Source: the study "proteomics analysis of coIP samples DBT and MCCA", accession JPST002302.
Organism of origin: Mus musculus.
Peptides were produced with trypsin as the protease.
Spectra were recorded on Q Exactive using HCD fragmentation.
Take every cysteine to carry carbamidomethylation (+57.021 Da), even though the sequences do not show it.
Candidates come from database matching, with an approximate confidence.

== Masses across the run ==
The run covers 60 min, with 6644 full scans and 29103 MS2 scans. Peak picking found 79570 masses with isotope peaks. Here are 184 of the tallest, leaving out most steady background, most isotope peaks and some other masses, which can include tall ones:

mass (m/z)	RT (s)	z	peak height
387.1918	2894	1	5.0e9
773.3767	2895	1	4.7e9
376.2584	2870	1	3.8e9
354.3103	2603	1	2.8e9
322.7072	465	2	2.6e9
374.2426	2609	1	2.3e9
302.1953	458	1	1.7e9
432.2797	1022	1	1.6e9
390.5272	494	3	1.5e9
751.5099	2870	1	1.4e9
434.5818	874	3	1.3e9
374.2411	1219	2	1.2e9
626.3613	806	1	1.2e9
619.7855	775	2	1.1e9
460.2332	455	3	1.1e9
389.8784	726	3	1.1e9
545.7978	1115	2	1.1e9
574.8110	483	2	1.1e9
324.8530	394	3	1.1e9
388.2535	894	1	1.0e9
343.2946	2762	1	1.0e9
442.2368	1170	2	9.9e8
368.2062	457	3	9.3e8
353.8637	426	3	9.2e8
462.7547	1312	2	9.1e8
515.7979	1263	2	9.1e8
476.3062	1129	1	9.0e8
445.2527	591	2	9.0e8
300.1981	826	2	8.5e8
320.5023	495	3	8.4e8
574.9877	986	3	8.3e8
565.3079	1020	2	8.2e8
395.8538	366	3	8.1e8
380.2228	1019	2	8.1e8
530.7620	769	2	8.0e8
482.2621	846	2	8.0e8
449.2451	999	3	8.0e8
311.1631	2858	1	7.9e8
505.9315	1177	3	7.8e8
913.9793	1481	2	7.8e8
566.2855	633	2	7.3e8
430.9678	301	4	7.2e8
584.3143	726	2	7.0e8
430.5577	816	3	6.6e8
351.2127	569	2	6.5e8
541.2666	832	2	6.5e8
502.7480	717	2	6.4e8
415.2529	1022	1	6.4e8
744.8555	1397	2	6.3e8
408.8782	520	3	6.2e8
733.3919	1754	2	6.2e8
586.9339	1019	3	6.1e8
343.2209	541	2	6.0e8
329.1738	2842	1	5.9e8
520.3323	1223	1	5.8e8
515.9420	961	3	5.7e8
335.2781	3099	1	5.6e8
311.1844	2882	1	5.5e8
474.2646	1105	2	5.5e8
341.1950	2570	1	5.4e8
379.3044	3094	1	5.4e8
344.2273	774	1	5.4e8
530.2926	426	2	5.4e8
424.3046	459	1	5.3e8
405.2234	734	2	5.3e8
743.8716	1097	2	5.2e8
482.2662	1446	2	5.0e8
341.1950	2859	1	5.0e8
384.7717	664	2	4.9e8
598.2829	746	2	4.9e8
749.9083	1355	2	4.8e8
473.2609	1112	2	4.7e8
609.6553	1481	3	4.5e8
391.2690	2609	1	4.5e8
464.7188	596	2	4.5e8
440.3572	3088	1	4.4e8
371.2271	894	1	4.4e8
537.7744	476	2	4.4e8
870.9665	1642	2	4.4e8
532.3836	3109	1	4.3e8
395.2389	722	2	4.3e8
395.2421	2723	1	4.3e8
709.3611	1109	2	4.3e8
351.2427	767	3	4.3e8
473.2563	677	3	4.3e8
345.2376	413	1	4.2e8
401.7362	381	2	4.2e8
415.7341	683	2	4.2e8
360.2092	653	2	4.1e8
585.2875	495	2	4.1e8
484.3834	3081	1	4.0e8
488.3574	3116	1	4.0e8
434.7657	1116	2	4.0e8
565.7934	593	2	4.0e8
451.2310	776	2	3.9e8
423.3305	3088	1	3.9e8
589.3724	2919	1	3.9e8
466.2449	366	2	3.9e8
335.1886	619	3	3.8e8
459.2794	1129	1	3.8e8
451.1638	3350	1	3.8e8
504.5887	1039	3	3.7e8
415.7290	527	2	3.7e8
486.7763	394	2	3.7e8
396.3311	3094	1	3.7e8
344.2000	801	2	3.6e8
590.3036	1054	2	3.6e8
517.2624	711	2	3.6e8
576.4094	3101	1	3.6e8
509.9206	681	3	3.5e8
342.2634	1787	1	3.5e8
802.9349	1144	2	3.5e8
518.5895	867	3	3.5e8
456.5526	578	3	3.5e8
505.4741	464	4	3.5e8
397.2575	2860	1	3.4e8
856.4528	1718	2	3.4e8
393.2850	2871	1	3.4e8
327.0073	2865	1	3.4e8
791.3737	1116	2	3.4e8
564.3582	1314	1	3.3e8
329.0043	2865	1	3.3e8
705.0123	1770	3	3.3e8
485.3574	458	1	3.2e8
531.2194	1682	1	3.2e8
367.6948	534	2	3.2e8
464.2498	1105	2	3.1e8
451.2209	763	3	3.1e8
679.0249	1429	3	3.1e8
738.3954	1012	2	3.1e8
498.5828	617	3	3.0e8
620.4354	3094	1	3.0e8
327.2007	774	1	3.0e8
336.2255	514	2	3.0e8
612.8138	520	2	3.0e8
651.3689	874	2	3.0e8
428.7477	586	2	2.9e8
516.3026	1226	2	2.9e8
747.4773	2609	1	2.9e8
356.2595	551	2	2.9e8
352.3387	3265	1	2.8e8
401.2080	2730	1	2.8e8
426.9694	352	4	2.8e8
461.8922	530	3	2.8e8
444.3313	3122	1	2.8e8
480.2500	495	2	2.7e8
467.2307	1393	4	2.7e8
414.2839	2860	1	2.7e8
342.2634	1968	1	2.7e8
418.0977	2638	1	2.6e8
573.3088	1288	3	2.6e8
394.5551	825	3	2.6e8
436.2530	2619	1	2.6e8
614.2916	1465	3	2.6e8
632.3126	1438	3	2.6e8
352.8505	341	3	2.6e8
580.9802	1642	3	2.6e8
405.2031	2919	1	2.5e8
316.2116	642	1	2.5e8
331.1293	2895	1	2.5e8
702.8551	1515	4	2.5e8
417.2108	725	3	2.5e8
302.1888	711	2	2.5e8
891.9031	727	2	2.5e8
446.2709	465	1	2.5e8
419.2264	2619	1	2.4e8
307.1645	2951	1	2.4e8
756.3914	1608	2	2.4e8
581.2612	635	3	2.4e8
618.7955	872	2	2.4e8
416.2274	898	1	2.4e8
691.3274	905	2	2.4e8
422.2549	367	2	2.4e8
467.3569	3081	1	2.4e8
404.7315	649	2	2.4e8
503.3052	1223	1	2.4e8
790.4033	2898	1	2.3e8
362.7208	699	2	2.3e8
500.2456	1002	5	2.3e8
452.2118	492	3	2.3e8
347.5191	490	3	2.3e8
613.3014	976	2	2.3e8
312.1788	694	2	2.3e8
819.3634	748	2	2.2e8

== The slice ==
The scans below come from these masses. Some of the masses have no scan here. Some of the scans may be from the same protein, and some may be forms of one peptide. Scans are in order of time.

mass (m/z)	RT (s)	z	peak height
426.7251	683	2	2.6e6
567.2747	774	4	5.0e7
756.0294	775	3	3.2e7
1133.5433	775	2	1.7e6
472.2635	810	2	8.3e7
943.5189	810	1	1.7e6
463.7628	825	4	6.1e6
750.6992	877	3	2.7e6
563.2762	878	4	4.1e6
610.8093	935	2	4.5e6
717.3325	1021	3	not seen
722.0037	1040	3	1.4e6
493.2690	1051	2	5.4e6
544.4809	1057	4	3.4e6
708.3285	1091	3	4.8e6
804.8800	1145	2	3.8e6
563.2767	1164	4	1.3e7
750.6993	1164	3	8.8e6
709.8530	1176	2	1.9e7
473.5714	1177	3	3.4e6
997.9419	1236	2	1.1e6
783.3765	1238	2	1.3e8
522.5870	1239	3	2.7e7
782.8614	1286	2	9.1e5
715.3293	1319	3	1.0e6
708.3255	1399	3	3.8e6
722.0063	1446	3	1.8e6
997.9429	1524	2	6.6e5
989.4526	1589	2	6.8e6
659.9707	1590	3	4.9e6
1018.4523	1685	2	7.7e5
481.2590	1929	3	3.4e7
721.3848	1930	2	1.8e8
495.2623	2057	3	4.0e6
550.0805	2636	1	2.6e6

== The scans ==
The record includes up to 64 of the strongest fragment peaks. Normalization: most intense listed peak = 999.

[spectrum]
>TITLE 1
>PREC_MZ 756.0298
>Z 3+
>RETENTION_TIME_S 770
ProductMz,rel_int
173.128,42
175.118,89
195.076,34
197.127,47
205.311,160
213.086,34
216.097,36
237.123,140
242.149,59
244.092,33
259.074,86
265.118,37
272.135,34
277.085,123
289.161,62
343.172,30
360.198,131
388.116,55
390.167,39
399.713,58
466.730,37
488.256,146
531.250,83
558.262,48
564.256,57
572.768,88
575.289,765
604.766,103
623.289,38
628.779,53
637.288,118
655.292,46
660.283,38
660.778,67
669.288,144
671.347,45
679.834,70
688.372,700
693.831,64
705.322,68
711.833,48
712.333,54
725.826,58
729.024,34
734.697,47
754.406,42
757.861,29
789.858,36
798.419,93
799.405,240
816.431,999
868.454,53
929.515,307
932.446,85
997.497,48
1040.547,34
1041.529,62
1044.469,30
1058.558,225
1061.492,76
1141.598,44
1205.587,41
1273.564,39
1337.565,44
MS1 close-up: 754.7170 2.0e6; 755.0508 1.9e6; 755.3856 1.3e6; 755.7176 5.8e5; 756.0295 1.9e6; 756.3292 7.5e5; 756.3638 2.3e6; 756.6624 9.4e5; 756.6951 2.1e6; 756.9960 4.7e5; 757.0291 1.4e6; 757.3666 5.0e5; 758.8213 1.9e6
Sequence: KKM(+15.99)EGDLNEM(+15.99)EIQLSQANR, high, 99%
Protein: Myosin-6 (Myh6, Q02566)
Annotated peaks: 816.431 [y7], 575.289 [y5], 688.372 [y6], 929.515 [y8], 799.405 [y7-NH3], 1058.558 [y9], 488.256 [y4], 669.288 [b11^2+], 360.198 [y3], 277.085 [M(+15.99)E internal], 604.766 [b10^2+], 798.419 [y7-H2O], 175.118 [y1], 259.074 [M(+15.99)E-H2O internal], 932.446 [b8], 531.250 [b9^2+], 1061.492 [b9], 705.322 [b6], 660.778 [b11-NH3^2+], 1041.529 [y9-NH3], 289.161 [y2], 242.149 [IQ internal], 725.826 [b12^2+], 399.713 [y7-H2O^2+], 868.454 [b8-CH4SO], 558.262 [y5-NH3], 997.497 [b9-CH4SO], 734.697 [prec-CH4SO^3+], 671.347 [y6-NH3], 1141.598 [y10-CH4SO], 1337.565 [b11], 754.406 [b7-CH4SO], 1205.587 [y10], 390.167 [M(+15.99)EI internal], 1273.564 [b11-CH4SO], 660.283 [b11-H2O^2+], 466.730 [b8^2+], 216.097 [SQ internal], 789.858 [b13^2+], 1040.547 [y9-H2O], 272.135 [y2-NH3], 244.092 [NE internal], 1044.469 [b9-NH3], 343.172 [y3-NH3]

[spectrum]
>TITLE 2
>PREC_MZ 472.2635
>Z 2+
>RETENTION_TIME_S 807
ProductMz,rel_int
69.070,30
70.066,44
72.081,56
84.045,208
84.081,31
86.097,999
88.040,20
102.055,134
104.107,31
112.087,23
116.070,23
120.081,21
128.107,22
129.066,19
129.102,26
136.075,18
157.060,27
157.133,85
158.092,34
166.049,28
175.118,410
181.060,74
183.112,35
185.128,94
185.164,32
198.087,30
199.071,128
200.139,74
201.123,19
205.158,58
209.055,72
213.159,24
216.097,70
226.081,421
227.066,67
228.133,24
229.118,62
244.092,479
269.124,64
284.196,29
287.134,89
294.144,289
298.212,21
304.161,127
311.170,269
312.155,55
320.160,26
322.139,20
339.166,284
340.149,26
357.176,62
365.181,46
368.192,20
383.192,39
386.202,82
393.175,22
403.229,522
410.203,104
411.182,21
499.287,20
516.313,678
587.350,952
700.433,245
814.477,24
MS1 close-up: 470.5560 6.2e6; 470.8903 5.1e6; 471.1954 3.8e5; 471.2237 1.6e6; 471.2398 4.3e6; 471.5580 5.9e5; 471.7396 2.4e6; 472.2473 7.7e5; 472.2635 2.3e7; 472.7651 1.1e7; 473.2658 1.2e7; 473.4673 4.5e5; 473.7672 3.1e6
Sequence: ENIAIVER, high, 99%
Protein: Myosin-6 (Myh6, Q02566) (or a close relative)
Annotated peaks: 86.097 [L/I immonium], 587.350 [y5], 516.313 [y4], 403.229 [y3], 244.092 [b2], 226.081 [b2-H2O], 175.118 [y1], 339.166 [b3-H2O], 700.433 [y6], 84.045 [E-H2O immonium], 102.055 [a1], 304.161 [y2], 410.203 [b4-H2O], 185.128 [IA internal], 287.134 [y2-NH3], 157.133 [IA-CO internal], 386.202 [y3-NH3], 200.139 [NI-CO internal], 216.097 [a2], 227.066 [b2-NH3], 229.118 [VE internal], 357.176 [b3], 72.081 [V immonium], 158.092 [y1-NH3], 185.164 [IV-CO internal], 284.196 [AIV internal], 340.149 [b3-NH3], 213.159 [IV internal], 814.477 [y7], 228.133 [NI internal], 112.087 [R-NH3 immonium], 411.182 [b4-NH3], 298.212 [IAI internal], 499.287 [y4-NH3], 201.123 [VE-CO internal]

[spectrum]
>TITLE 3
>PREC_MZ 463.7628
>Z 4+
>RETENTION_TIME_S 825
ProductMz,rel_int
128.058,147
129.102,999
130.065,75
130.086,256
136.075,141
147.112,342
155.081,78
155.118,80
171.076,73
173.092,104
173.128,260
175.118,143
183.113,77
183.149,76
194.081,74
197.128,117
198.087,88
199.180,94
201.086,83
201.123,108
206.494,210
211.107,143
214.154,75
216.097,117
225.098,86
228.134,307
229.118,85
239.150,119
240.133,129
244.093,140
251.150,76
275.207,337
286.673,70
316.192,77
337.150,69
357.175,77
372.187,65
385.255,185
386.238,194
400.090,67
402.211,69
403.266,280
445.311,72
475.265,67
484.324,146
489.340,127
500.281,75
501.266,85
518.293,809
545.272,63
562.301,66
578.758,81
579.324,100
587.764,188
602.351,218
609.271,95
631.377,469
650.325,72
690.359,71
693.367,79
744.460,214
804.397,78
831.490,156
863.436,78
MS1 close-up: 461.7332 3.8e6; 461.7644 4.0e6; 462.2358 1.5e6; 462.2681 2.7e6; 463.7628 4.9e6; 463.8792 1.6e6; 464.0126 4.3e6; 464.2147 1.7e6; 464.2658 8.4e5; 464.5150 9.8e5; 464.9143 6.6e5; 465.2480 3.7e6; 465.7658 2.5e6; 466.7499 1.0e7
Sequence: VQLLHSQNTSLIN(+0.98)QKK, fairly high, 95%
Protein: Myosin-6 (Myh6, Q02566) (or a close relative)
Annotated peaks: 129.102 [y1-H2O], 518.293 [y4], 631.377 [y5], 147.112 [y1], 275.207 [y2], 228.134 [b2], 403.266 [y3], 130.086 [y1-NH3], 744.460 [y6], 386.238 [y3-NH3], 385.255 [y3-H2O], 831.490 [y7], 211.107 [b2-NH3], 501.266 [y4-NH3], 357.175 [IN(+0.98)Q internal], 316.192 [y5^2+], 500.281 [y4-H2O], 372.187 [N(+0.98)QK internal]

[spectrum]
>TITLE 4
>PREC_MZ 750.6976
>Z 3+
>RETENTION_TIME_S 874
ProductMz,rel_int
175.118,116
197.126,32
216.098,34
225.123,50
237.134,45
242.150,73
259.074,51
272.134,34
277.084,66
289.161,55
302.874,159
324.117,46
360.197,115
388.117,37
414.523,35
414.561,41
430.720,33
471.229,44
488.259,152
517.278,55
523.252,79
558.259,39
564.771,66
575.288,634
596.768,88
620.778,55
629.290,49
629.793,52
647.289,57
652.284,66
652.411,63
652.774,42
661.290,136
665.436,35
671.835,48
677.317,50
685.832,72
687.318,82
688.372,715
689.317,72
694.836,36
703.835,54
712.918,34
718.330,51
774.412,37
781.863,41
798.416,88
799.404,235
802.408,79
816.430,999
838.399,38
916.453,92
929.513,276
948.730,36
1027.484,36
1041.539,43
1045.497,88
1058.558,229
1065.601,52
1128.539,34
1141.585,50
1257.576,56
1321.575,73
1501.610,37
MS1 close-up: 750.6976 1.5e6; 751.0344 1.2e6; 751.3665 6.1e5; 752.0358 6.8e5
Compared with scan 1, the neutral mass is about 16.00 Da lighter. Shared peaks include that scan's y2, y3, y4, y5, y6, y7, y8 and y9. Shifted by that mass, divided by the ion's charge: scan 1's b8 to 916.453, b9 to 1045.497, b9^2+ to 523.252, b10^2+ to 596.768, b11 to 1321.575.
Sequence: KKMEGDLNEM(+15.99)EIQLSQANR, high, 99%
Protein: Myosin-6 (Myh6, Q02566)
Annotated peaks: 816.430 [y7], 688.372 [y6], 575.288 [y5], 929.513 [y8], 799.404 [y7-NH3], 1058.558 [y9], 488.259 [y4], 661.290 [b11^2+], 175.118 [y1], 360.197 [y3], 916.453 [b8], 798.416 [y7-H2O], 596.768 [b10^2+], 1045.497 [b9], 523.252 [b9^2+], 802.408 [b7], 1321.575 [b11], 242.150 [IQ internal], 277.084 [EM(+15.99) internal], 652.284 [b11-H2O^2+], 1257.576 [b11-CH4SO], 289.161 [y2], 517.278 [b4], 259.074 [EM(+15.99)-H2O internal], 1141.585 [y10-CH4SO], 471.229 [y4-NH3], 1041.539 [y9-NH3], 652.774 [b11-NH3^2+], 781.863 [b13^2+], 558.259 [y5-NH3], 838.399 [b14^2+], 774.412 [a7], 1027.484 [b9-H2O], 1128.539 [b10-CH4SO], 272.134 [y2-NH3], 216.098 [SQ internal]

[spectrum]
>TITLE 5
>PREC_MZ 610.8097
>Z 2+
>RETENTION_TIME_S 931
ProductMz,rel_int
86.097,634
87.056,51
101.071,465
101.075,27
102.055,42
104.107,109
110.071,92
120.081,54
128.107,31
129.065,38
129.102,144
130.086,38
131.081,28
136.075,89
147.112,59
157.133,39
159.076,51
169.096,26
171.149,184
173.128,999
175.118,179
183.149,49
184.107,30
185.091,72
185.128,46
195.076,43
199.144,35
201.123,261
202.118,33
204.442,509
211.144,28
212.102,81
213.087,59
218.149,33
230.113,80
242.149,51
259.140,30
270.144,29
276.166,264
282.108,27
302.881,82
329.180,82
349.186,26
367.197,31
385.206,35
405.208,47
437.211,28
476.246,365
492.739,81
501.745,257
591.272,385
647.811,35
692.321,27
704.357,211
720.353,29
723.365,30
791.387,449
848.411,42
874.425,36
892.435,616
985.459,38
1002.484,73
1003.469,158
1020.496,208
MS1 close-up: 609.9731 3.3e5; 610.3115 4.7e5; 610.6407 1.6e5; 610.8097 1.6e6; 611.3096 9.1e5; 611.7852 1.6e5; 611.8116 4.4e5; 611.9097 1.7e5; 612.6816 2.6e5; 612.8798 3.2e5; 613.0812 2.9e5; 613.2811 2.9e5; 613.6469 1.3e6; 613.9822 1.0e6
Sequence: SLQTSLDAETR, high, 99%
Protein: Myosin-6 (Myh6, Q02566) (or a close relative)
Annotated peaks: 173.128 [a2], 86.097 [L/I immonium], 892.435 [y8], 101.071 [Q immonium], 791.387 [y7], 591.272 [y5], 476.246 [y4], 276.166 [y2], 201.123 [b2], 501.745 [y9-H2O^2+], 704.357 [y6], 1020.496 [y9], 175.118 [y1], 1003.469 [y9-NH3], 329.180 [b3], 212.102 [QT-H2O internal], 230.113 [QT internal], 1002.484 [y9-H2O], 242.149 [LQ internal], 405.208 [y3], 102.055 [E immonium], 874.425 [y8-H2O], 202.118 [QT-CO internal], 259.140 [y2-NH3]

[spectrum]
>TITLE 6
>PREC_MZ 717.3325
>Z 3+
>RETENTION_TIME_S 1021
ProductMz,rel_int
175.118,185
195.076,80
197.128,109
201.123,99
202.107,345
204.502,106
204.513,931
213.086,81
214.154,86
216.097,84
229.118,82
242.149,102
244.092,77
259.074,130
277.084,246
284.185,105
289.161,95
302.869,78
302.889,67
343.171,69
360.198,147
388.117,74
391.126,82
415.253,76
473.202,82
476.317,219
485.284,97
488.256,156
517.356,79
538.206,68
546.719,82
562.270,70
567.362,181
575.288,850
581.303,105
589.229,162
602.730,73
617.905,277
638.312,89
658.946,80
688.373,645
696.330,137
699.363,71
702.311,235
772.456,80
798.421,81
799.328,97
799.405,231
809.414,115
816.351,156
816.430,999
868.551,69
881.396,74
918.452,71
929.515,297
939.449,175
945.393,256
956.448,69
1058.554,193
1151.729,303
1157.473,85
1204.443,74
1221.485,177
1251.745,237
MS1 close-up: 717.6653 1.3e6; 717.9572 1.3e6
Compared with scan 4, the neutral mass is about 100.10 Da lighter. Shared peaks include scan 4's y2, y3, y4, y5, y6, y7, y8 and y9. Moved by the same mass, divided by the ion's charge: that scan's b7 to 702.311 (b6 here), b8 to 816.351 (b7 here), b9 to 945.393 (b8 here), b9^2+ to 473.202 (b8^2+ here), b10^2+ to 546.719 (b9^2+ here).
Sequence: (+27.99)-KMEGDLNEM(+15.99)EIQLSQANR, medium, 75%
Protein: Myosin-6 (Myh6, Q02566), if the peptide is right
Annotated peaks: 816.430 [y7], 575.288 [y5], 688.373 [y6], 929.515 [y8], 945.393 [b8], 277.084 [EM(+15.99) internal], 702.311 [b6], 799.405 [y7-NH3], 1058.554 [y9], 175.118 [y1], 589.229 [b5], 488.256 [y4], 816.351 [b7], 360.198 [y3], 259.074 [EM(+15.99)-H2O internal], 242.149 [IQ internal], 201.123 [LS internal], 799.328 [b7-NH3], 289.161 [y2], 214.154 [IQ-CO internal], 1157.473 [b10-CH4SO], 216.097 [SQ internal], 473.202 [b8^2+], 391.126 [NEM(+15.99) internal], 229.118 [DL internal], 546.719 [b9^2+], 798.421 [y7-H2O], 244.092 [NE internal], 1204.443 [b10-NH3], 602.730 [b10-NH3^2+], 343.171 [y3-NH3], 538.206 [b9-NH3^2+]

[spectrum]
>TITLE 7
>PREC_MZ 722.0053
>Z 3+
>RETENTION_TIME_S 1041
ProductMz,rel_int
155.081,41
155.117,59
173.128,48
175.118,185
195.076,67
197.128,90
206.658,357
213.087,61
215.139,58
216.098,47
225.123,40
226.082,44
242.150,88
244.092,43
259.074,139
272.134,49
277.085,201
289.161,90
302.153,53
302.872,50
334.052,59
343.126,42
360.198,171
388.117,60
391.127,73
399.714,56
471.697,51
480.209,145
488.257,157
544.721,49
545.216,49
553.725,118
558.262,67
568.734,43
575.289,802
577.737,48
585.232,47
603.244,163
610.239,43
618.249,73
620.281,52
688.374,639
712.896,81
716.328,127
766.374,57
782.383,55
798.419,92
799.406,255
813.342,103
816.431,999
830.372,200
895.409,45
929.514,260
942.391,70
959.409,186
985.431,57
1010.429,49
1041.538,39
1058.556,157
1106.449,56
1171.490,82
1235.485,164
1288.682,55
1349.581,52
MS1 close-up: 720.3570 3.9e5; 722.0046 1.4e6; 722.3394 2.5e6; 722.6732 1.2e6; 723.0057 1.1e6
Against scan 4, the neutral mass is about 86.08 Da lighter. Shared peaks include that scan's y2, y3, y4, y5, y6, y7, y8 and y9. Shifted by that mass, divided by the ion's charge: scan 4's b7 to 716.328 (b6 here), b8 to 830.372 (b7 here), b9 to 959.409 (b8 here), b9^2+ to 480.209 (b8^2+ here), b10^2+ to 553.725 (b9^2+ here).
Sequence: (+42.01)-KMEGDLNEM(+15.99)EIQLSQANR, fairly high, 85%
Protein: Myosin-6 (Myh6, Q02566)
Annotated peaks: 816.431 [y7], 575.289 [y5], 688.374 [y6], 929.514 [y8], 799.406 [y7-NH3], 277.085 [EM(+15.99) internal], 830.372 [b7], 959.409 [b8], 175.118 [y1], 360.198 [y3], 1235.485 [b10], 603.244 [b5], 488.257 [y4], 1058.556 [y9], 480.209 [b8^2+], 259.074 [EM(+15.99)-H2O internal], 716.328 [b6], 553.725 [b9^2+], 813.342 [b7-NH3], 798.419 [y7-H2O], 289.161 [y2], 242.150 [IQ internal], 1171.490 [b10-CH4SO], 618.249 [b10^2+], 391.127 [NEM(+15.99) internal], 942.391 [b8-NH3], 558.262 [y5-NH3], 1106.449 [b9], 399.714 [y7-H2O^2+], 302.153 [b2], 471.697 [b8-NH3^2+], 272.134 [y2-NH3], 545.216 [b9-NH3^2+], 544.721 [b9-H2O^2+], 585.232 [b5-H2O], 216.098 [b3^2+], 226.082 [NE-H2O internal], 244.092 [NE internal], 1041.538 [y9-NH3]

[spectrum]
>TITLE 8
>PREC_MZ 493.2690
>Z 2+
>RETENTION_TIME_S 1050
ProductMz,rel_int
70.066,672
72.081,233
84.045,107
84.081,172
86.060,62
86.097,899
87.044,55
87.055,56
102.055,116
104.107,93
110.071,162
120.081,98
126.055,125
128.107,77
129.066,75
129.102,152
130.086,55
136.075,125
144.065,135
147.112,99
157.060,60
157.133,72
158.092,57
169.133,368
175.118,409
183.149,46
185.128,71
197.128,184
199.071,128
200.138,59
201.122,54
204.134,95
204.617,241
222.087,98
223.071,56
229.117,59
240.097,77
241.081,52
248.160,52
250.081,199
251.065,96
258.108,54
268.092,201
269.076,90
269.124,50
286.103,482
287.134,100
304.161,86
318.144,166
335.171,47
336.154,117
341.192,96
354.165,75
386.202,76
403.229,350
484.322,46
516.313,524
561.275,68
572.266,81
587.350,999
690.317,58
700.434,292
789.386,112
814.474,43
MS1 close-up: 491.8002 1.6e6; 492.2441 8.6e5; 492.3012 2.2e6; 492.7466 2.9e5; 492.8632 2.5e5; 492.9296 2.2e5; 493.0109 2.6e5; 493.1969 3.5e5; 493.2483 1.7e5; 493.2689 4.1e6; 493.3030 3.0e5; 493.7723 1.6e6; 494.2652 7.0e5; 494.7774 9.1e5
Against scan 2, this peptide measures about 42.01 Da heavier. The peaks in common include scan 2's y1, y2, y3, y4, y5, y6 and y7. Shifted by that mass: scan 2's b2 to 286.103.
Sequence: (+42.01)-ENIAIVER, fairly high, 90%
Protein: Myosin-6 (Myh6, Q02566) (or a close relative)
Annotated peaks: 587.350 [y5], 86.097 [L/I immonium], 516.313 [y4], 286.103 [b2], 175.118 [y1], 403.229 [y3], 700.434 [y6], 72.081 [V immonium], 268.092 [b2-H2O], 144.065 [a1], 102.055 [E immonium], 84.045 [E-H2O immonium], 287.134 [y2-NH3], 269.076 [b2-NH3], 304.161 [y2], 386.202 [y3-NH3], 157.133 [IA-CO internal], 185.128 [IA internal], 229.117 [VE internal], 158.092 [y1-NH3], 87.055 [N immonium], 258.108 [a2], 201.122 [VE-CO internal], 814.474 [y7]

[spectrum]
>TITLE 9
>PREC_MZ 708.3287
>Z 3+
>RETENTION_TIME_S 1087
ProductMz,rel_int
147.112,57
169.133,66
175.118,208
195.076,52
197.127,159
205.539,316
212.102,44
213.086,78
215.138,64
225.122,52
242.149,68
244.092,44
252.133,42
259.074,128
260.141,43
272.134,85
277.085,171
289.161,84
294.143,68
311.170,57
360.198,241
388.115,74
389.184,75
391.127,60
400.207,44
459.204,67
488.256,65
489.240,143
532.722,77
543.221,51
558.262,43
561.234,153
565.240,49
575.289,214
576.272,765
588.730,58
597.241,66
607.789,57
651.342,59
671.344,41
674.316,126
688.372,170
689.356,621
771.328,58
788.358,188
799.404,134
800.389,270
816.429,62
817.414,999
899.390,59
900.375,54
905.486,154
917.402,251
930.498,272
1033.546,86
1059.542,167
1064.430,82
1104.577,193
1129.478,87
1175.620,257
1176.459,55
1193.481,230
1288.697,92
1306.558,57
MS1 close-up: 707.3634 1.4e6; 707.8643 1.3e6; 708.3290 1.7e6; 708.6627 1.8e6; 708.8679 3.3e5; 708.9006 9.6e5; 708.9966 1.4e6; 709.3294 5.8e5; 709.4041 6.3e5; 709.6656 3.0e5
Compared with scan 7, this peptide measures about 41.03 Da lighter. Shared peaks include that scan's y1, y2 and y3.
Sequence: KMEGDLNEM(+15.99)EIQLSQ(+0.98)ANR, fairly high, 90%; or KMEGDLNEM(+15.99)EIQ(+0.98)LSQANR, very low, 5%
The fragments leave the site open.
Protein: Myosin-6 (Myh6, Q02566)
Annotated peaks under the best match: 817.414 [y7], 576.272 [y5], 689.356 [y6], 930.498 [y8], 800.389 [y7-NH3], 917.402 [b8], 360.198 [y3], 1193.481 [b10], 175.118 [y1], 788.358 [b7], 277.085 [EM(+15.99) internal], 1059.542 [y9], 561.234 [b5], 489.240 [y4], 799.404 [y7-H2O], 259.074 [EM(+15.99)-H2O internal], 674.316 [b6], 1129.478 [b10-CH4SO], 272.134 [y2-NH3], 289.161 [y2], 1064.430 [b9], 532.722 [b9^2+], 389.184 [b3], 242.149 [IQ internal], 459.204 [b8^2+], 597.241 [b10^2+], 391.127 [NEM(+15.99) internal], 899.390 [b8-H2O], 588.730 [b10-NH3^2+], 771.328 [b7-NH3], 1306.558 [b11], 1176.459 [b10-NH3], 900.375 [b8-NH3], 543.221 [b5-H2O], 244.092 [NE internal], 400.207 [y7-H2O^2+], 260.141 [b2], 558.262 [y5-H2O], 671.344 [y6-H2O]

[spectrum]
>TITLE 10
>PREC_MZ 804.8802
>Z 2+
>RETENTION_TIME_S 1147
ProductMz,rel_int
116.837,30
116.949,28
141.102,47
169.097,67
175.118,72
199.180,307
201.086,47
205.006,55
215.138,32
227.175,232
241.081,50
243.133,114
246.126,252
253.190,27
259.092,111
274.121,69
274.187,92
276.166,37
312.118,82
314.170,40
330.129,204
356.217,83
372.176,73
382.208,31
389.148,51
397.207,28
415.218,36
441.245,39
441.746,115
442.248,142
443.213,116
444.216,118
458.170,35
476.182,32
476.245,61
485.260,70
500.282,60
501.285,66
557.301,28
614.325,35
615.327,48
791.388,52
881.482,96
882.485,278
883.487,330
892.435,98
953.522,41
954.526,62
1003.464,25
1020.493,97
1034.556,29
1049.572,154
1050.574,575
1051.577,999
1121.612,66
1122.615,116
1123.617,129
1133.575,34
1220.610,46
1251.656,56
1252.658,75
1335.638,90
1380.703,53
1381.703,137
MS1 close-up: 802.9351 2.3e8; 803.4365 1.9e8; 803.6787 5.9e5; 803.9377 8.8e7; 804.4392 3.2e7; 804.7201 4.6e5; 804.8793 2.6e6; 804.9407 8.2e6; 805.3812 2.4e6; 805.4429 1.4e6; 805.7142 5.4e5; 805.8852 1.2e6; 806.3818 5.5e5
Compared with scan 5, the neutral mass is about 388.14 Da heavier. Recurring here: that scan's y1, y2, y4, y7, y8 and y9.
Sequence: (+43.01)-MVDSLQTSLDAETR, medium, 70%
Protein: Myosin-6 (Myh6, Q02566) (or a close relative), if the peptide is right
Annotated peaks: 246.126 [a2], 892.435 [y8], 1020.493 [y9], 1335.638 [y12], 175.118 [y1], 274.121 [b2], 476.245 [y4], 791.388 [y7], 389.148 [b3], 1220.610 [y11], 276.166 [y2], 458.170 [b4-H2O], 1133.575 [y10], 476.182 [b4], 1003.464 [y9-NH3]

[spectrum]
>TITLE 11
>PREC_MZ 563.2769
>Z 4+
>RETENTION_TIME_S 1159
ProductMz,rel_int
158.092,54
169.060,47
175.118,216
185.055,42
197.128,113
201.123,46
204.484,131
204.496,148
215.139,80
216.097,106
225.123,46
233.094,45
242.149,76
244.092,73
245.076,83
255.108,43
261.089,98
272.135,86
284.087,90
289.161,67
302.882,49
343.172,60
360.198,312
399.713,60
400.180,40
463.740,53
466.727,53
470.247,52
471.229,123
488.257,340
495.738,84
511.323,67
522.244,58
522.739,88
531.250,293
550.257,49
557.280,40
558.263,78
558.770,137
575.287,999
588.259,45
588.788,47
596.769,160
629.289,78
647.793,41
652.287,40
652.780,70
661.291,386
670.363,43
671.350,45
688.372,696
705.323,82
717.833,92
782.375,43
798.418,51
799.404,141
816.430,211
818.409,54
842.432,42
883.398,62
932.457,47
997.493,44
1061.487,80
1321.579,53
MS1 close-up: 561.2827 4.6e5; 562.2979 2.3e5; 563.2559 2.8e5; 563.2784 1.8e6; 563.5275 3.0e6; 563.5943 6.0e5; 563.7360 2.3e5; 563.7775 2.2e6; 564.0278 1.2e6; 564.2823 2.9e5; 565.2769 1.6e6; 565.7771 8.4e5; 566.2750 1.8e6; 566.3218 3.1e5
Same neutral mass as scan 4, at another charge, but 5 min later. A modification may sit on another residue here, which would move the fragments between the two sites. Recurring here: scan 4's b11^2+, y1, y2, y3, y4, y5, y6 and y7.
Sequence: KKM(+15.99)EGDLNEMEIQLSQANR, high, 99%
Protein: Myosin-6 (Myh6, Q02566)
Annotated peaks: 575.287 [y5], 688.372 [y6], 661.291 [b11^2+], 488.257 [y4], 360.198 [y3], 531.250 [b9^2+], 175.118 [y1], 816.430 [y7], 596.769 [b10^2+], 799.404 [y7-NH3], 558.770 [prec-H2O^4+], 471.229 [y4-NH3], 216.097 [SQ internal], 261.089 [EM internal], 717.833 [b12^2+], 522.739 [b9-NH3^2+], 272.135 [y2-NH3], 705.323 [b6], 1061.487 [b9], 558.263 [y5-NH3], 242.149 [IQ internal], 244.092 [NE internal], 652.780 [b11-NH3^2+], 289.161 [y2], 399.713 [y7-H2O^2+], 343.172 [y3-NH3], 522.244 [b9-H2O^2+], 818.409 [b7], 158.092 [y1-NH3], 1321.579 [b11], 466.727 [b8^2+], 470.247 [y4-H2O], 798.418 [y7-H2O], 932.457 [b8], 201.123 [LS internal], 671.350 [y6-NH3], 233.094 [EM-CO internal], 588.259 [b10-NH3^2+], 997.493 [b9-CH4SO], 670.363 [y6-H2O], 652.287 [b11-H2O^2+], 557.280 [y5-H2O], 400.180 [GDLN internal]

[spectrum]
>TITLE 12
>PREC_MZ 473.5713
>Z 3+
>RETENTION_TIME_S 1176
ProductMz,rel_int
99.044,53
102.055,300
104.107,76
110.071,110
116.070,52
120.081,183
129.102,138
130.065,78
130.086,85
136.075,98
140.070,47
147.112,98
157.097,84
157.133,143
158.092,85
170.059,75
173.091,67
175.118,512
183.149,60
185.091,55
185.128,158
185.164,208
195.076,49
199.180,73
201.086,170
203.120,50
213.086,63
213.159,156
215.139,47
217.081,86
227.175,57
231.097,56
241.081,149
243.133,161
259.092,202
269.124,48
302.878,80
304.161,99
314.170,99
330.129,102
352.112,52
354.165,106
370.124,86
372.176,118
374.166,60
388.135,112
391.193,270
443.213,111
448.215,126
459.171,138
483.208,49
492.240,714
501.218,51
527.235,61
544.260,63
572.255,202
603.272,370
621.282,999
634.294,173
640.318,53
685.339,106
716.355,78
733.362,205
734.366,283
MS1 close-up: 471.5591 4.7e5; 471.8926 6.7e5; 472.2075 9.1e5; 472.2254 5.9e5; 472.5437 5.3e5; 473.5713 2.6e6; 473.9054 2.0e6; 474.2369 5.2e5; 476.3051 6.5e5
Sequence: LAEQ(+0.98)ELIETSER, high, 98%
Protein: Myosin-6 (Myh6, Q02566) (or a close relative)
Annotated peaks: 621.282 [y5], 492.240 [y4], 175.118 [y1], 603.272 [y5-H2O], 102.055 [E immonium], 734.366 [y6], 391.193 [y3], 259.092 [EQ(+0.98) internal], 572.255 [b5], 201.086 [AE internal], 243.133 [EL internal], 185.128 [b2], 241.081 [EQ(+0.98)-H2O internal], 157.133 [a2], 459.171 [AEQ(+0.98)E internal], 372.176 [Q(+0.98)EL internal], 388.135 [EQ(+0.98)E internal], 443.213 [b4], 685.339 [b6], 354.165 [Q(+0.98)EL-H2O internal], 330.129 [AEQ(+0.98) internal], 304.161 [y2], 314.170 [b3], 370.124 [EQ(+0.98)E-H2O internal], 217.081 [SE internal], 158.092 [y1-NH3], 716.355 [y6-H2O], 199.180 [LI-CO internal], 173.091 [AE-CO internal], 213.086 [ET-H2O internal], 544.260 [a5], 374.166 [y3-NH3], 227.175 [LI internal], 231.097 [ET internal], 501.218 [EQ(+0.98)EL internal], 215.139 [EL-CO internal]

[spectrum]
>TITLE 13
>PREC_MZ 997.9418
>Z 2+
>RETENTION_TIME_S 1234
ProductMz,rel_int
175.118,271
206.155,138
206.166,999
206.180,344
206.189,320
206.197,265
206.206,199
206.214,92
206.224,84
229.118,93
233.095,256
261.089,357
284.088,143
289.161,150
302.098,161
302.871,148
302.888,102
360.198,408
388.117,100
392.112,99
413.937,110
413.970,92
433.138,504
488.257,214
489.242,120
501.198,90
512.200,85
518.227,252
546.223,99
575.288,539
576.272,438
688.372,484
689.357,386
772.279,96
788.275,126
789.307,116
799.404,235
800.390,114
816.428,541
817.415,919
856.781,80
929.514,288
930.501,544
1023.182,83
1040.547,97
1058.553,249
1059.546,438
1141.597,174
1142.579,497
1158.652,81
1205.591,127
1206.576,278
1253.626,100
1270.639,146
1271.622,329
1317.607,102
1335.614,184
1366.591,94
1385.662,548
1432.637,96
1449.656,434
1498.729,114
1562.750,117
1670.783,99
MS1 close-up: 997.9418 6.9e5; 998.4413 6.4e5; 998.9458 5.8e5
Against scan 9, this peptide measures about 128.10 Da lighter. Recurring here: that scan's y2, y3, y4, y5, y6, y7, y8 and y9. Moved by the same mass: that scan's b3 to 261.089 (b2 here), b5 to 433.138 (b4 here), b6 to 546.223 (b5 here), b8 to 789.307 (b7 here).
Sequence: MEGDLNEM(+15.99)EIQLSQ(+0.98)ANR, low, 60%; or MEGDLNEM(+15.99)EIQ(+0.98)LSQANR, very low, 35%
The fragments leave the site open.
Protein: Myosin-6 (Myh6, Q02566)
Annotated peaks under the best match: 817.415 [y7], 1385.662 [y12-CH4SO], 930.501 [y8], 433.138 [b4], 1142.579 [y10-CH4SO], 576.272 [y5], 1059.546 [y9], 1449.656 [y12], 360.198 [y3], 689.357 [y6], 261.089 [b2], 1271.622 [y11-CH4SO], 1206.576 [y10], 175.118 [y1], 233.095 [a2], 518.227 [a5], 799.404 [y7-H2O], 1335.614 [y11], 302.098 [EGD internal], 289.161 [y2], 284.088 [EGD-H2O internal], 489.242 [y4], 1562.750 [y13], 789.307 [b7], 800.390 [y7-NH3], 1317.607 [y11-H2O], 546.223 [b5], 772.279 [b7-NH3], 1432.637 [y12-NH3], 229.118 [DL internal]

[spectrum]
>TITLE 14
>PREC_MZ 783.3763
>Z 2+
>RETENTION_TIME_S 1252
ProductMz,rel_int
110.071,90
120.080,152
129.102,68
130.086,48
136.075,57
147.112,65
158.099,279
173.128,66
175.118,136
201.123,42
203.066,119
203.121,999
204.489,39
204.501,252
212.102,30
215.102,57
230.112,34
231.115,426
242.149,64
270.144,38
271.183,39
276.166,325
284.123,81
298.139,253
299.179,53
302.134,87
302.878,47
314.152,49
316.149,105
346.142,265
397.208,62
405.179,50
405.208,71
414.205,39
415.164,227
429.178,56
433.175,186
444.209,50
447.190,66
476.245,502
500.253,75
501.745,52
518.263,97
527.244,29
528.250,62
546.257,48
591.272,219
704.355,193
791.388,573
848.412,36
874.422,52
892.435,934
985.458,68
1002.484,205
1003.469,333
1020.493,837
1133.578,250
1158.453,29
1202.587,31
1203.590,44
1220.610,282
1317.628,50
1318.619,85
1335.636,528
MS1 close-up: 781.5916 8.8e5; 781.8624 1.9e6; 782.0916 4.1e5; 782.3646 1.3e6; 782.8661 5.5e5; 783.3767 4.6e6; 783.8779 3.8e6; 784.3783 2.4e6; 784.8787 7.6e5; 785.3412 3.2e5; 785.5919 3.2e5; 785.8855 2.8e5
Relative to scan 5, the neutral mass is about 345.13 Da heavier. Recurring here: scan 5's y2, y3, y4, y5, y6, y7, y8 and y9. Shifted by that mass: scan 5's b2 to 546.257 (b5 here).
Sequence: MVDSLQTSLDAETR, high, 99%
Protein: Myosin-6 (Myh6, Q02566) (or a close relative)
Annotated peaks: 203.121 [a2], 892.435 [y8], 1020.493 [y9], 791.388 [y7], 1335.636 [y12], 476.245 [y4], 231.115 [b2], 1003.469 [y9-NH3], 276.166 [y2], 1220.610 [y11], 346.142 [b3], 298.139 [DSL-H2O internal], 1133.578 [y10], 415.164 [b4-H2O], 591.272 [y5], 1002.484 [y9-H2O], 704.355 [y6], 433.175 [b4], 175.118 [y1], 203.066 [DS internal], 316.149 [DSL internal], 518.263 [a5], 302.134 [VDS internal], 1318.619 [y12-NH3], 284.123 [VDS-H2O internal], 405.208 [y3], 173.128 [SL-CO internal], 242.149 [LQ internal], 528.250 [b5-H2O], 215.102 [VD internal], 501.745 [y9-H2O^2+], 874.422 [y8-H2O], 405.179 [a4], 1317.628 [y12-H2O], 444.209 [DSLQ internal], 546.257 [b5], 1203.590 [y11-NH3], 201.123 [SL internal], 230.112 [QT internal], 212.102 [QT-H2O internal]

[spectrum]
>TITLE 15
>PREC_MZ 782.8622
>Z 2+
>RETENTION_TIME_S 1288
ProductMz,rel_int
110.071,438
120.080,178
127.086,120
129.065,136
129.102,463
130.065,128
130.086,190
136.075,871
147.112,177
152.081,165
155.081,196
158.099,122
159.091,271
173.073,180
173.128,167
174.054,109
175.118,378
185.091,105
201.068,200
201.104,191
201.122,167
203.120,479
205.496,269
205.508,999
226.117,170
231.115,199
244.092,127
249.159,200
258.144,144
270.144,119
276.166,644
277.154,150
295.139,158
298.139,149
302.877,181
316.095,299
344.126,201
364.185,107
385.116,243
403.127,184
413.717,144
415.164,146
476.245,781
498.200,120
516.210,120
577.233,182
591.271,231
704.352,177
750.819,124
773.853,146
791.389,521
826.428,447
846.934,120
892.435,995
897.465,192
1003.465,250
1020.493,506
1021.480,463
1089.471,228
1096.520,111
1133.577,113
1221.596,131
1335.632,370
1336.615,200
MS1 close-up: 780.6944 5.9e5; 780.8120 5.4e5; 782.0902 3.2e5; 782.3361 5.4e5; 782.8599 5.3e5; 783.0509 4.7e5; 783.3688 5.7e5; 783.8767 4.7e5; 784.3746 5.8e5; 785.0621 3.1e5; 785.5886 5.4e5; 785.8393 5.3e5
Sequence: no peptide assigned

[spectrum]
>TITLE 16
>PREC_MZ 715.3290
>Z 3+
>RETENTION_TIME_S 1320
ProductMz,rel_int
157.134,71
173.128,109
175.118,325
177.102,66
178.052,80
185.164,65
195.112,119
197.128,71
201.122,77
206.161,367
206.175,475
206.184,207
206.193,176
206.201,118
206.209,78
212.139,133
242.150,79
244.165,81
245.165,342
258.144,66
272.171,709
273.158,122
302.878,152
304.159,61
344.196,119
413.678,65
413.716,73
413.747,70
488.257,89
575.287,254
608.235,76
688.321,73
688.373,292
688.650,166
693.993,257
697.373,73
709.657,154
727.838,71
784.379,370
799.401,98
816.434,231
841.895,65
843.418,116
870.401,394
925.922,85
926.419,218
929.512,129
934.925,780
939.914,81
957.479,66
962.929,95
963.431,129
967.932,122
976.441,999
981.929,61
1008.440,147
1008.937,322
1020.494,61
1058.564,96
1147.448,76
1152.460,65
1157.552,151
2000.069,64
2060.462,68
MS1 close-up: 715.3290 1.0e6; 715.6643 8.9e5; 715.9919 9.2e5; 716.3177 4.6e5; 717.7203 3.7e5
Relative to scan 7, this peptide measures about 20.03 Da lighter. The peaks in common include scan 7's y1, y4, y5, y6, y7, y8 and y9. Shifted by that mass, divided by the ion's charge: scan 7's b10^2+ to 608.235.
Sequence: KM(+15.99)EGDLNEMEIQLSQANR + a sodium ion in place of a proton (+21.982 Da) (site open), medium, 75%; or KMEGDLNEM(+15.99)EIQLSQANR + a sodium ion in place of a proton (+21.982 Da) (site open), very low, 15%
The fragments leave the site open.
Protein: Myosin-6 (Myh6, Q02566)
Annotated peaks under the best match: 976.441 [y17-CH4SO^2+], 934.925 [y16^2+], 870.401 [y15^2+], 784.379 [y13^2+], 175.118 [y1], 1008.937 [y17^2+ M+1], 688.373 [y6], 693.993 [prec-CH4SO^3+], 575.287 [y5], 816.434 [y7], 926.419 [y16-NH3^2+], 709.657 [prec-NH3^3+], 1008.440 [y17^2+], 212.139 [b2-CH4SO], 929.512 [y8], 173.128 [LS-CO internal], 799.401 [y7-NH3], 1058.564 [y9], 488.257 [y4], 925.922 [y16-H2O^2+], 242.150 [IQ internal], 201.122 [LS internal], 608.235 [b10^2+], 727.838 [y12^2+], 841.895 [y14^2+]

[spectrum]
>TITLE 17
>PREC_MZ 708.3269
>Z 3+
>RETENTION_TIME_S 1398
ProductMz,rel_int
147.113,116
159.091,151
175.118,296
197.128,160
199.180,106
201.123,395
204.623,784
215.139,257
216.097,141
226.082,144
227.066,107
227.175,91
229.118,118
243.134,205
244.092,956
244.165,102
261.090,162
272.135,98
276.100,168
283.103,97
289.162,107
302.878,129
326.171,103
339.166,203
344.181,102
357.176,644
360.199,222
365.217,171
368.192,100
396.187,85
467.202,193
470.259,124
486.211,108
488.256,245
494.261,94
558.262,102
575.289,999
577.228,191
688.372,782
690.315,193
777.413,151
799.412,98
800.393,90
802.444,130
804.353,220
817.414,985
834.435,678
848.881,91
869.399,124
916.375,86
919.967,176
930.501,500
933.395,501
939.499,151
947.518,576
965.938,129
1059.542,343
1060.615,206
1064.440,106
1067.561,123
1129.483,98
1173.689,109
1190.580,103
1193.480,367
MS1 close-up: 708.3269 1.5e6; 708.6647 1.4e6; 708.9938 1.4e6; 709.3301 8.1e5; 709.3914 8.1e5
The same precursor as scan 9, but 5 min later. A modification may sit on another residue here, which would move the fragments between the two sites. The peaks in common include scan 9's b9, b10, y1, y2, y3, y7, y8 and y9.
Sequence: KM(+15.99)EGDLNEMEIQ(+0.98)LSQANR, high, 99%
Protein: Myosin-6 (Myh6, Q02566)
Annotated peaks: 575.289 [y5], 817.414 [y7], 244.092 [NE internal], 688.372 [y6], 357.176 [LNE internal], 933.395 [b8], 930.501 [y8], 201.123 [LS internal], 1193.480 [b10], 1059.542 [y9], 175.118 [y1], 215.139 [EI-CO internal], 488.256 [y4], 360.199 [y3], 804.353 [b7], 243.134 [EI internal], 339.166 [LNE-H2O internal], 690.315 [b6], 467.202 [b8^2+], 577.228 [b5], 261.090 [EM internal], 226.082 [NE-H2O internal], 216.097 [SQ internal], 965.938 [b17-H2O^2+], 869.399 [b8-CH4SO], 229.118 [DL internal], 289.162 [y2], 1064.440 [b9], 1190.580 [y10], 558.262 [y5-NH3], 799.412 [y7-H2O], 1129.483 [b10-CH4SO], 272.135 [y2-NH3], 800.393 [y7-NH3], 916.375 [b8-NH3]

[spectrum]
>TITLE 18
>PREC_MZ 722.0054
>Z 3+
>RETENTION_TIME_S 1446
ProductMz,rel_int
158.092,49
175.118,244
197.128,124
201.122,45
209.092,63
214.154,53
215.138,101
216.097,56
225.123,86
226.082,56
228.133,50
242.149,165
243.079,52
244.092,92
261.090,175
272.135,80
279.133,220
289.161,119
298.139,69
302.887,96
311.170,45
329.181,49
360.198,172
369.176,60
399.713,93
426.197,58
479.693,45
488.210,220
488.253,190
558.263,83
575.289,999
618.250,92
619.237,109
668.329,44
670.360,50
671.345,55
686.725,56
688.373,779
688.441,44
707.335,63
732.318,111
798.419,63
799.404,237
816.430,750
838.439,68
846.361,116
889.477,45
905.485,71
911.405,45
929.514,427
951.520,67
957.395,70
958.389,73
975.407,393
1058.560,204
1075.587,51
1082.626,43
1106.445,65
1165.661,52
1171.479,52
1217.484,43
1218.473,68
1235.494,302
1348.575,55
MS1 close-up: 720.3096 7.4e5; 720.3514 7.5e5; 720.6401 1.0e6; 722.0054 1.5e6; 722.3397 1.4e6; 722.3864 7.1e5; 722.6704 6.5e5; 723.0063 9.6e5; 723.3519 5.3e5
Same precursor as scan 7, but 7 min later. A modification may sit on another residue here, which would move the fragments between the two sites. The peaks in common include that scan's y2, y3, y4, y5, y6, y7, y8 and y9.
Sequence: (+42.01)-KM(+15.99)EGDLNEMEIQLSQANR, low, 60%
Protein: Myosin-6 (Myh6, Q02566), if the peptide is right
Annotated peaks: 575.289 [y5], 688.373 [y6], 816.430 [y7], 929.514 [y8], 975.407 [b8], 1235.494 [b10], 175.118 [y1], 799.404 [y7-NH3], 488.210 [b8^2+], 1058.560 [y9], 488.253 [y4], 261.090 [EM internal], 360.198 [y3], 242.149 [IQ internal], 289.161 [y2], 846.361 [b7], 732.318 [b6], 619.237 [b5], 399.713 [y7-H2O^2+], 618.250 [b10^2+], 244.092 [NE internal], 558.263 [y5-NH3], 272.135 [y2-NH3], 958.389 [b8-NH3], 957.395 [b8-H2O], 1218.473 [b10-NH3], 1106.445 [b9], 798.419 [y7-H2O], 216.097 [SQ internal], 226.082 [NE-H2O internal], 1348.575 [b11], 671.345 [y6-NH3], 214.154 [IQ-CO internal], 243.079 [EM-H2O internal], 228.133 [LN internal], 670.360 [y6-H2O], 158.092 [y1-NH3], 329.181 [QLS internal], 311.170 [QLS-H2O internal], 201.122 [LS internal], 911.405 [b8-CH4SO], 479.693 [b8-NH3^2+], 1217.484 [b10-H2O]

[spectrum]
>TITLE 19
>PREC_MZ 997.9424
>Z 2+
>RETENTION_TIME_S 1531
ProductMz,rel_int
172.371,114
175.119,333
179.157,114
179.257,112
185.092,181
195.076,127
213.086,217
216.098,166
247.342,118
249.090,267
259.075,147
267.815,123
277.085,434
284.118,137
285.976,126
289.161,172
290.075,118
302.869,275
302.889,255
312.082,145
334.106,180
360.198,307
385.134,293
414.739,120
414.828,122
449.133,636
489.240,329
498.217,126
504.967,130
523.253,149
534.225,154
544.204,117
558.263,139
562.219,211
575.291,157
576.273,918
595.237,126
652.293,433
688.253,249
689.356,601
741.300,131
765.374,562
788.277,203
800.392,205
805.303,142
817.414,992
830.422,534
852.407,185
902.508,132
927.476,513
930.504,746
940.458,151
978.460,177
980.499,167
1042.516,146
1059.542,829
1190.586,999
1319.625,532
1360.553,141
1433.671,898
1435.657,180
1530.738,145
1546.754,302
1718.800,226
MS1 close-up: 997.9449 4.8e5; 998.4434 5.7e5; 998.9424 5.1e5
Relative to scan 17, the neutral mass is about 128.09 Da lighter. Recurring here: scan 17's y1, y2, y3, y7, y8, y9 and y10. Moved by the same mass: that scan's b5 to 449.133 (b4 here), b6 to 562.219 (b5 here), b8 to 805.303 (b7 here).
Sequence: M(+15.99)EGDLNEMEIQLSQ(+0.98)ANR, high, 98%
Protein: Myosin-6 (Myh6, Q02566)
Annotated peaks: 1190.586 [y10], 817.414 [y7], 576.273 [y5], 1433.671 [y12], 1059.542 [y9], 930.504 [y8], 449.133 [b4], 689.356 [y6], 1319.625 [y11], 277.085 [b2], 175.119 [y1], 489.240 [y4], 360.198 [y3], 1546.754 [y13], 385.134 [b4-CH4SO], 249.090 [a2], 1718.800 [y15], 213.086 [b2-CH4SO], 562.219 [b5], 800.392 [y7-NH3], 788.277 [b7-NH3], 334.106 [b3], 289.161 [y2], 534.225 [a5], 259.075 [b2-H2O], 1042.516 [y9-NH3], 805.303 [b7], 558.263 [y5-H2O], 741.300 [b7-CH4SO], 498.217 [b5-CH4SO], 544.204 [b5-H2O]

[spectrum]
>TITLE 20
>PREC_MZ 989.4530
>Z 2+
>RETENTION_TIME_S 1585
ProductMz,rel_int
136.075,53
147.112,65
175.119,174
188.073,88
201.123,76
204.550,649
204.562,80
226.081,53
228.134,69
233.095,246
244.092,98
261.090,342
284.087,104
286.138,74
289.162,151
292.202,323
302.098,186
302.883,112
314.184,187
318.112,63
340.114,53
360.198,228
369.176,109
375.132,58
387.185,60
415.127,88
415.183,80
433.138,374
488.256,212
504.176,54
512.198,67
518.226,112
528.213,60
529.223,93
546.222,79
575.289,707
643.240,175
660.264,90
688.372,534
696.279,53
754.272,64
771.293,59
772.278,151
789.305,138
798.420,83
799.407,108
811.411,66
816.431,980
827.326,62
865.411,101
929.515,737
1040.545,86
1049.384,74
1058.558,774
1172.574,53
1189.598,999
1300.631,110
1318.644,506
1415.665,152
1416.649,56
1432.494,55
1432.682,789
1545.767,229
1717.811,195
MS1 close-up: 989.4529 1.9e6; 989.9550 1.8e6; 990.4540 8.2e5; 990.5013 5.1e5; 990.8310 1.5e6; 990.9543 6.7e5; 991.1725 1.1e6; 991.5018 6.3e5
Relative to scan 19, this peptide measures about 16.98 Da lighter. Recurring here: that scan's y1, y2 and y3.
Sequence: MEGDLNEMEIQLSQANR, high, 99%
Protein: Myosin-6 (Myh6, Q02566)
Annotated peaks: 1189.598 [y10], 816.431 [y7], 1432.682 [y12], 1058.558 [y9], 929.515 [y8], 575.289 [y5], 688.372 [y6], 1318.644 [y11], 433.138 [b4], 261.090 [b2], 233.095 [a2], 1545.767 [y13], 360.198 [y3], 488.256 [y4], 1717.811 [y15], 302.098 [EGD internal], 643.240 [b6-NH3], 175.119 [y1], 1415.665 [y12-NH3], 289.162 [y2], 772.278 [b7-NH3], 789.305 [b7], 518.226 [a5], 1300.631 [y11-H2O], 799.407 [y7-NH3], 284.087 [EGD-H2O internal], 244.092 [NE internal], 660.264 [b6], 415.127 [b4-H2O], 1040.545 [y9-H2O], 798.420 [y7-H2O], 415.183 [EGDL internal], 546.222 [b5], 201.123 [LS internal], 286.138 [GDL internal], 1049.384 [b9], 228.134 [LN internal], 318.112 [b3], 528.213 [b5-H2O], 771.293 [b7-H2O], 375.132 [NEM internal], 504.176 [NEME internal], 1172.574 [y10-NH3], 226.081 [NE-H2O internal]

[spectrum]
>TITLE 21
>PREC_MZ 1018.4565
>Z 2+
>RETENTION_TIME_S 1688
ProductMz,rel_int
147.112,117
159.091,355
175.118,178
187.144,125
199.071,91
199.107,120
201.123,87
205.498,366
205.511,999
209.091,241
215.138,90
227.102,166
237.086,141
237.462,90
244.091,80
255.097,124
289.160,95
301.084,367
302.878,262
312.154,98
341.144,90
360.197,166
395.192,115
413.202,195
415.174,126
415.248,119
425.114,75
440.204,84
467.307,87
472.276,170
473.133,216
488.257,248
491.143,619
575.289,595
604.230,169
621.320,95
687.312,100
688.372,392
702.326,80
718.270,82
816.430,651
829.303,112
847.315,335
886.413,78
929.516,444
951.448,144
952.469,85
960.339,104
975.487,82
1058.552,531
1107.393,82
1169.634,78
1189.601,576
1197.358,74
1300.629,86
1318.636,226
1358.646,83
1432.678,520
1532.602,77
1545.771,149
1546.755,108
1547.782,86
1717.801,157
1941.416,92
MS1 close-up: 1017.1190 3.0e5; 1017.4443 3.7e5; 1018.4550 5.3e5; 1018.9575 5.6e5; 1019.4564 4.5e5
Sequence: (+42.01)-M(+15.99)EGDLNEMEIQLSQANR, low, 50%
Protein: Myosin-6 (Myh6, Q02566), if the peptide is right
Annotated peaks: 816.430 [y7], 491.143 [b4], 575.289 [y5], 1189.601 [y10], 1058.552 [y9], 1432.678 [y12], 929.516 [y8], 688.372 [y6], 301.084 [b2-H2O], 847.315 [b7], 488.257 [y4], 1318.636 [y11], 473.133 [b4-H2O], 175.118 [y1], 604.230 [b5], 360.197 [y3], 1717.801 [y15], 1545.771 [y13], 255.097 [b2-CH4SO], 829.303 [b7-H2O], 960.339 [b8-H2O], 289.160 [y2], 201.123 [LS internal], 1300.629 [y11-H2O], 1107.393 [b9], 718.270 [b6], 244.091 [NE internal]

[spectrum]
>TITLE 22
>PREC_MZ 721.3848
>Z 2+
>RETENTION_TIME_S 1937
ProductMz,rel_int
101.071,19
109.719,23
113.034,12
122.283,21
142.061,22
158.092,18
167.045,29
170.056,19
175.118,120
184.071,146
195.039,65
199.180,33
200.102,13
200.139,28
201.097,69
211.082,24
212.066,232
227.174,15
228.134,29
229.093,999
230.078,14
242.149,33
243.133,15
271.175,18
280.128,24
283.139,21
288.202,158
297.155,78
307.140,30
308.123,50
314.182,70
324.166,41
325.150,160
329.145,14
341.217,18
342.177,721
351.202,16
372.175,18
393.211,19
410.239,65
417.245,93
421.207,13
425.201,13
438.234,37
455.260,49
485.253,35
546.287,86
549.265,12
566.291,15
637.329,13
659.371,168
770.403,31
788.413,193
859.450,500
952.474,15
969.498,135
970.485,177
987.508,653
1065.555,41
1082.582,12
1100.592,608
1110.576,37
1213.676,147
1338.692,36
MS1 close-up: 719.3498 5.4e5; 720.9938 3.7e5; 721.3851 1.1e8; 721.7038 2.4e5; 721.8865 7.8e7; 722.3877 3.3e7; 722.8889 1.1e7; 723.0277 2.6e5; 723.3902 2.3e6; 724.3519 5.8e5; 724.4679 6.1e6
Sequence: NNLLQAELEELR, high, 99%
Protein: Myosin-6 (Myh6, Q02566) (or a close relative)
Annotated peaks: 229.093 [b2], 342.177 [b3], 987.508 [y8], 1100.592 [y9], 859.450 [y7], 212.066 [b2-NH3], 788.413 [y6], 970.485 [y8-NH3], 659.371 [y5], 325.150 [b3-NH3], 288.202 [y2], 1213.676 [y10], 969.498 [y8-H2O], 175.118 [y1], 417.245 [y3], 546.287 [y4], 314.182 [a3], 201.097 [a2], 455.260 [b4], 324.166 [b3-H2O], 438.234 [b4-NH3], 485.253 [y8-H2O^2+], 242.149 [LQ internal], 199.180 [LL-CO internal], 770.403 [y6-H2O], 228.134 [NL internal], 200.139 [NL-CO internal], 211.082 [b2-H2O], 101.071 [Q immonium], 372.175 [ELE internal], 271.175 [y2-NH3], 158.092 [y1-NH3], 341.217 [NLL internal], 227.174 [LL internal], 243.133 [EL internal], 566.291 [b5-NH3], 329.145 [QAE internal], 637.329 [b6-NH3], 200.102 [QA internal], 1082.582 [y9-H2O]

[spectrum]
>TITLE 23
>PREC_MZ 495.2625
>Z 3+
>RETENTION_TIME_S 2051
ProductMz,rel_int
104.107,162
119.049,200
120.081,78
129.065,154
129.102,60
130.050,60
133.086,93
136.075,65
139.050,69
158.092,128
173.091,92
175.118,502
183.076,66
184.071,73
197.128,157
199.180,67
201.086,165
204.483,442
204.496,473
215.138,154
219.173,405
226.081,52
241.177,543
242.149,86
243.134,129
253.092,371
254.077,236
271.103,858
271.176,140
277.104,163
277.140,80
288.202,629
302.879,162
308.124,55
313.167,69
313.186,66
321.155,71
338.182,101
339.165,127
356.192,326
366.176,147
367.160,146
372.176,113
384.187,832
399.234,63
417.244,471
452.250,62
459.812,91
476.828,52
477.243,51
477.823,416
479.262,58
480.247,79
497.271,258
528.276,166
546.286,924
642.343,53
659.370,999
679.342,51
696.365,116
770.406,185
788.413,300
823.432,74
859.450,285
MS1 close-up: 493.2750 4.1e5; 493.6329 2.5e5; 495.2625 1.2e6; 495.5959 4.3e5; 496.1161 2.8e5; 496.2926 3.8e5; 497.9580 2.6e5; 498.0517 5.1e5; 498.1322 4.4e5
Against scan 22, this peptide measures about 42.01 Da heavier. Shared peaks include scan 22's y1, y2, y3, y4, y5, y6 and y7. Moved by the same mass: scan 22's b2 to 271.103, b3 to 384.187, b4 to 497.271.
Sequence: (+42.01)-NNLLQAELEELR, low, 55%
Protein: Myosin-6 (Myh6, Q02566) (or a close relative), if the peptide is right
Annotated peaks: 659.370 [y5], 546.286 [y4], 271.103 [b2], 384.187 [b3], 288.202 [y2], 175.118 [y1], 417.244 [y3], 253.092 [b2-H2O], 356.192 [a3], 788.413 [y6], 859.450 [y7], 497.271 [b4], 254.077 [b2-NH3], 770.406 [y6-H2O], 528.276 [y4-H2O], 201.086 [AE internal], 129.065 [a1], 215.138 [EL-CO internal], 366.176 [b3-H2O], 367.160 [b3-NH3], 271.176 [y2-NH3], 243.134 [EL internal], 158.092 [y1-NH3], 696.365 [b6], 372.176 [ELE internal], 173.091 [AE-CO internal], 242.149 [LQ internal], 480.247 [b4-NH3], 313.186 [LQA internal], 183.076 [AE-H2O internal], 399.234 [y3-H2O], 479.262 [b4-H2O], 642.343 [y5-NH3], 679.342 [b6-NH3]

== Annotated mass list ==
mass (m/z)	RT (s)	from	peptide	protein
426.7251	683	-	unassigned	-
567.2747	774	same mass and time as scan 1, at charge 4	KKM(+15.99)EGDLNEM(+15.99)EIQLSQANR	Myh6
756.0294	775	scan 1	KKM(+15.99)EGDLNEM(+15.99)EIQLSQANR	Myh6
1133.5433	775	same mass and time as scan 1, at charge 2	KKM(+15.99)EGDLNEM(+15.99)EIQLSQANR	Myh6
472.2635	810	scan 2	ENIAIVER	Myh6 (or a close relative)
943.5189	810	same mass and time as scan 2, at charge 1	ENIAIVER	Myh6 (or a close relative)
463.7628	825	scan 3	VQLLHSQNTSLIN(+0.98)QKK	Myh6 (or a close relative)
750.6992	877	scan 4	KKMEGDLNEM(+15.99)EIQLSQANR	Myh6
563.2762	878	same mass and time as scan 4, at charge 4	KKMEGDLNEM(+15.99)EIQLSQANR	Myh6
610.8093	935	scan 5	SLQTSLDAETR	Myh6 (or a close relative)
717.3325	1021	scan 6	(+27.99)-KMEGDLNEM(+15.99)EIQLSQANR (uncertain)	Myh6, if the peptide is right
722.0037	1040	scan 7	(+42.01)-KMEGDLNEM(+15.99)EIQLSQANR	Myh6
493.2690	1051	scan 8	(+42.01)-ENIAIVER	Myh6 (or a close relative)
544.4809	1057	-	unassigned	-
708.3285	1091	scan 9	KMEGDLNEM(+15.99)EIQLSQ(+0.98)ANR (site uncertain)	Myh6
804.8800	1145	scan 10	(+43.01)-MVDSLQTSLDAETR (uncertain)	Myh6 (or a close relative), if the peptide is right
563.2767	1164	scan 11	KKM(+15.99)EGDLNEMEIQLSQANR	Myh6
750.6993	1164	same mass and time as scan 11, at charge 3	KKM(+15.99)EGDLNEMEIQLSQANR	Myh6
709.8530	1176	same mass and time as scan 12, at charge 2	LAEQ(+0.98)ELIETSER	Myh6 (or a close relative)
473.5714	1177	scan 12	LAEQ(+0.98)ELIETSER	Myh6 (or a close relative)
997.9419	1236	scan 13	MEGDLNEM(+15.99)EIQLSQ(+0.98)ANR (site uncertain)	Myh6
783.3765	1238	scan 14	MVDSLQTSLDAETR	Myh6 (or a close relative)
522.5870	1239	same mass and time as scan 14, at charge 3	MVDSLQTSLDAETR	Myh6 (or a close relative)
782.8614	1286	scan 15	unassigned	-
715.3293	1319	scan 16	KM(+15.99)EGDLNEMEIQLSQANR with a sodium ion in place of a proton (+21.982 Da); the site is not settled (site uncertain)	Myh6
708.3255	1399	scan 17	KM(+15.99)EGDLNEMEIQ(+0.98)LSQANR	Myh6
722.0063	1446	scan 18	(+42.01)-KM(+15.99)EGDLNEMEIQLSQANR (uncertain)	Myh6, if the peptide is right
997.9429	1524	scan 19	M(+15.99)EGDLNEMEIQLSQ(+0.98)ANR	Myh6
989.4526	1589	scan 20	MEGDLNEMEIQLSQANR	Myh6
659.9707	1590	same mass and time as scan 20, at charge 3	MEGDLNEMEIQLSQANR	Myh6
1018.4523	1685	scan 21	(+42.01)-M(+15.99)EGDLNEMEIQLSQANR (only a guess)	Myh6, if the peptide is right
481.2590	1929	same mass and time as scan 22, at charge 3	NNLLQAELEELR	Myh6 (or a close relative)
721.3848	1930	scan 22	NNLLQAELEELR	Myh6 (or a close relative)
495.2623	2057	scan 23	(+42.01)-NNLLQAELEELR (uncertain)	Myh6 (or a close relative), if the peptide is right
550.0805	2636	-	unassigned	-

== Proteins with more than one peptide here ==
- Scans 1, 2, 3, 4, 5, 7, 8, 9, 11, 12, 13, 14, 16, 17, 19, 20 and 22: 9 peptides of Myosin-6 (Myh6, Q02566). These scans cover residues 1595-1608, 1618-1636, 1671-1678, 1680-1691 and 1703-1730 of its 1938 residues. 6 of the peptides could also come from a close relative. Scans 6, 10, 18, 21 and 23 may belong here too.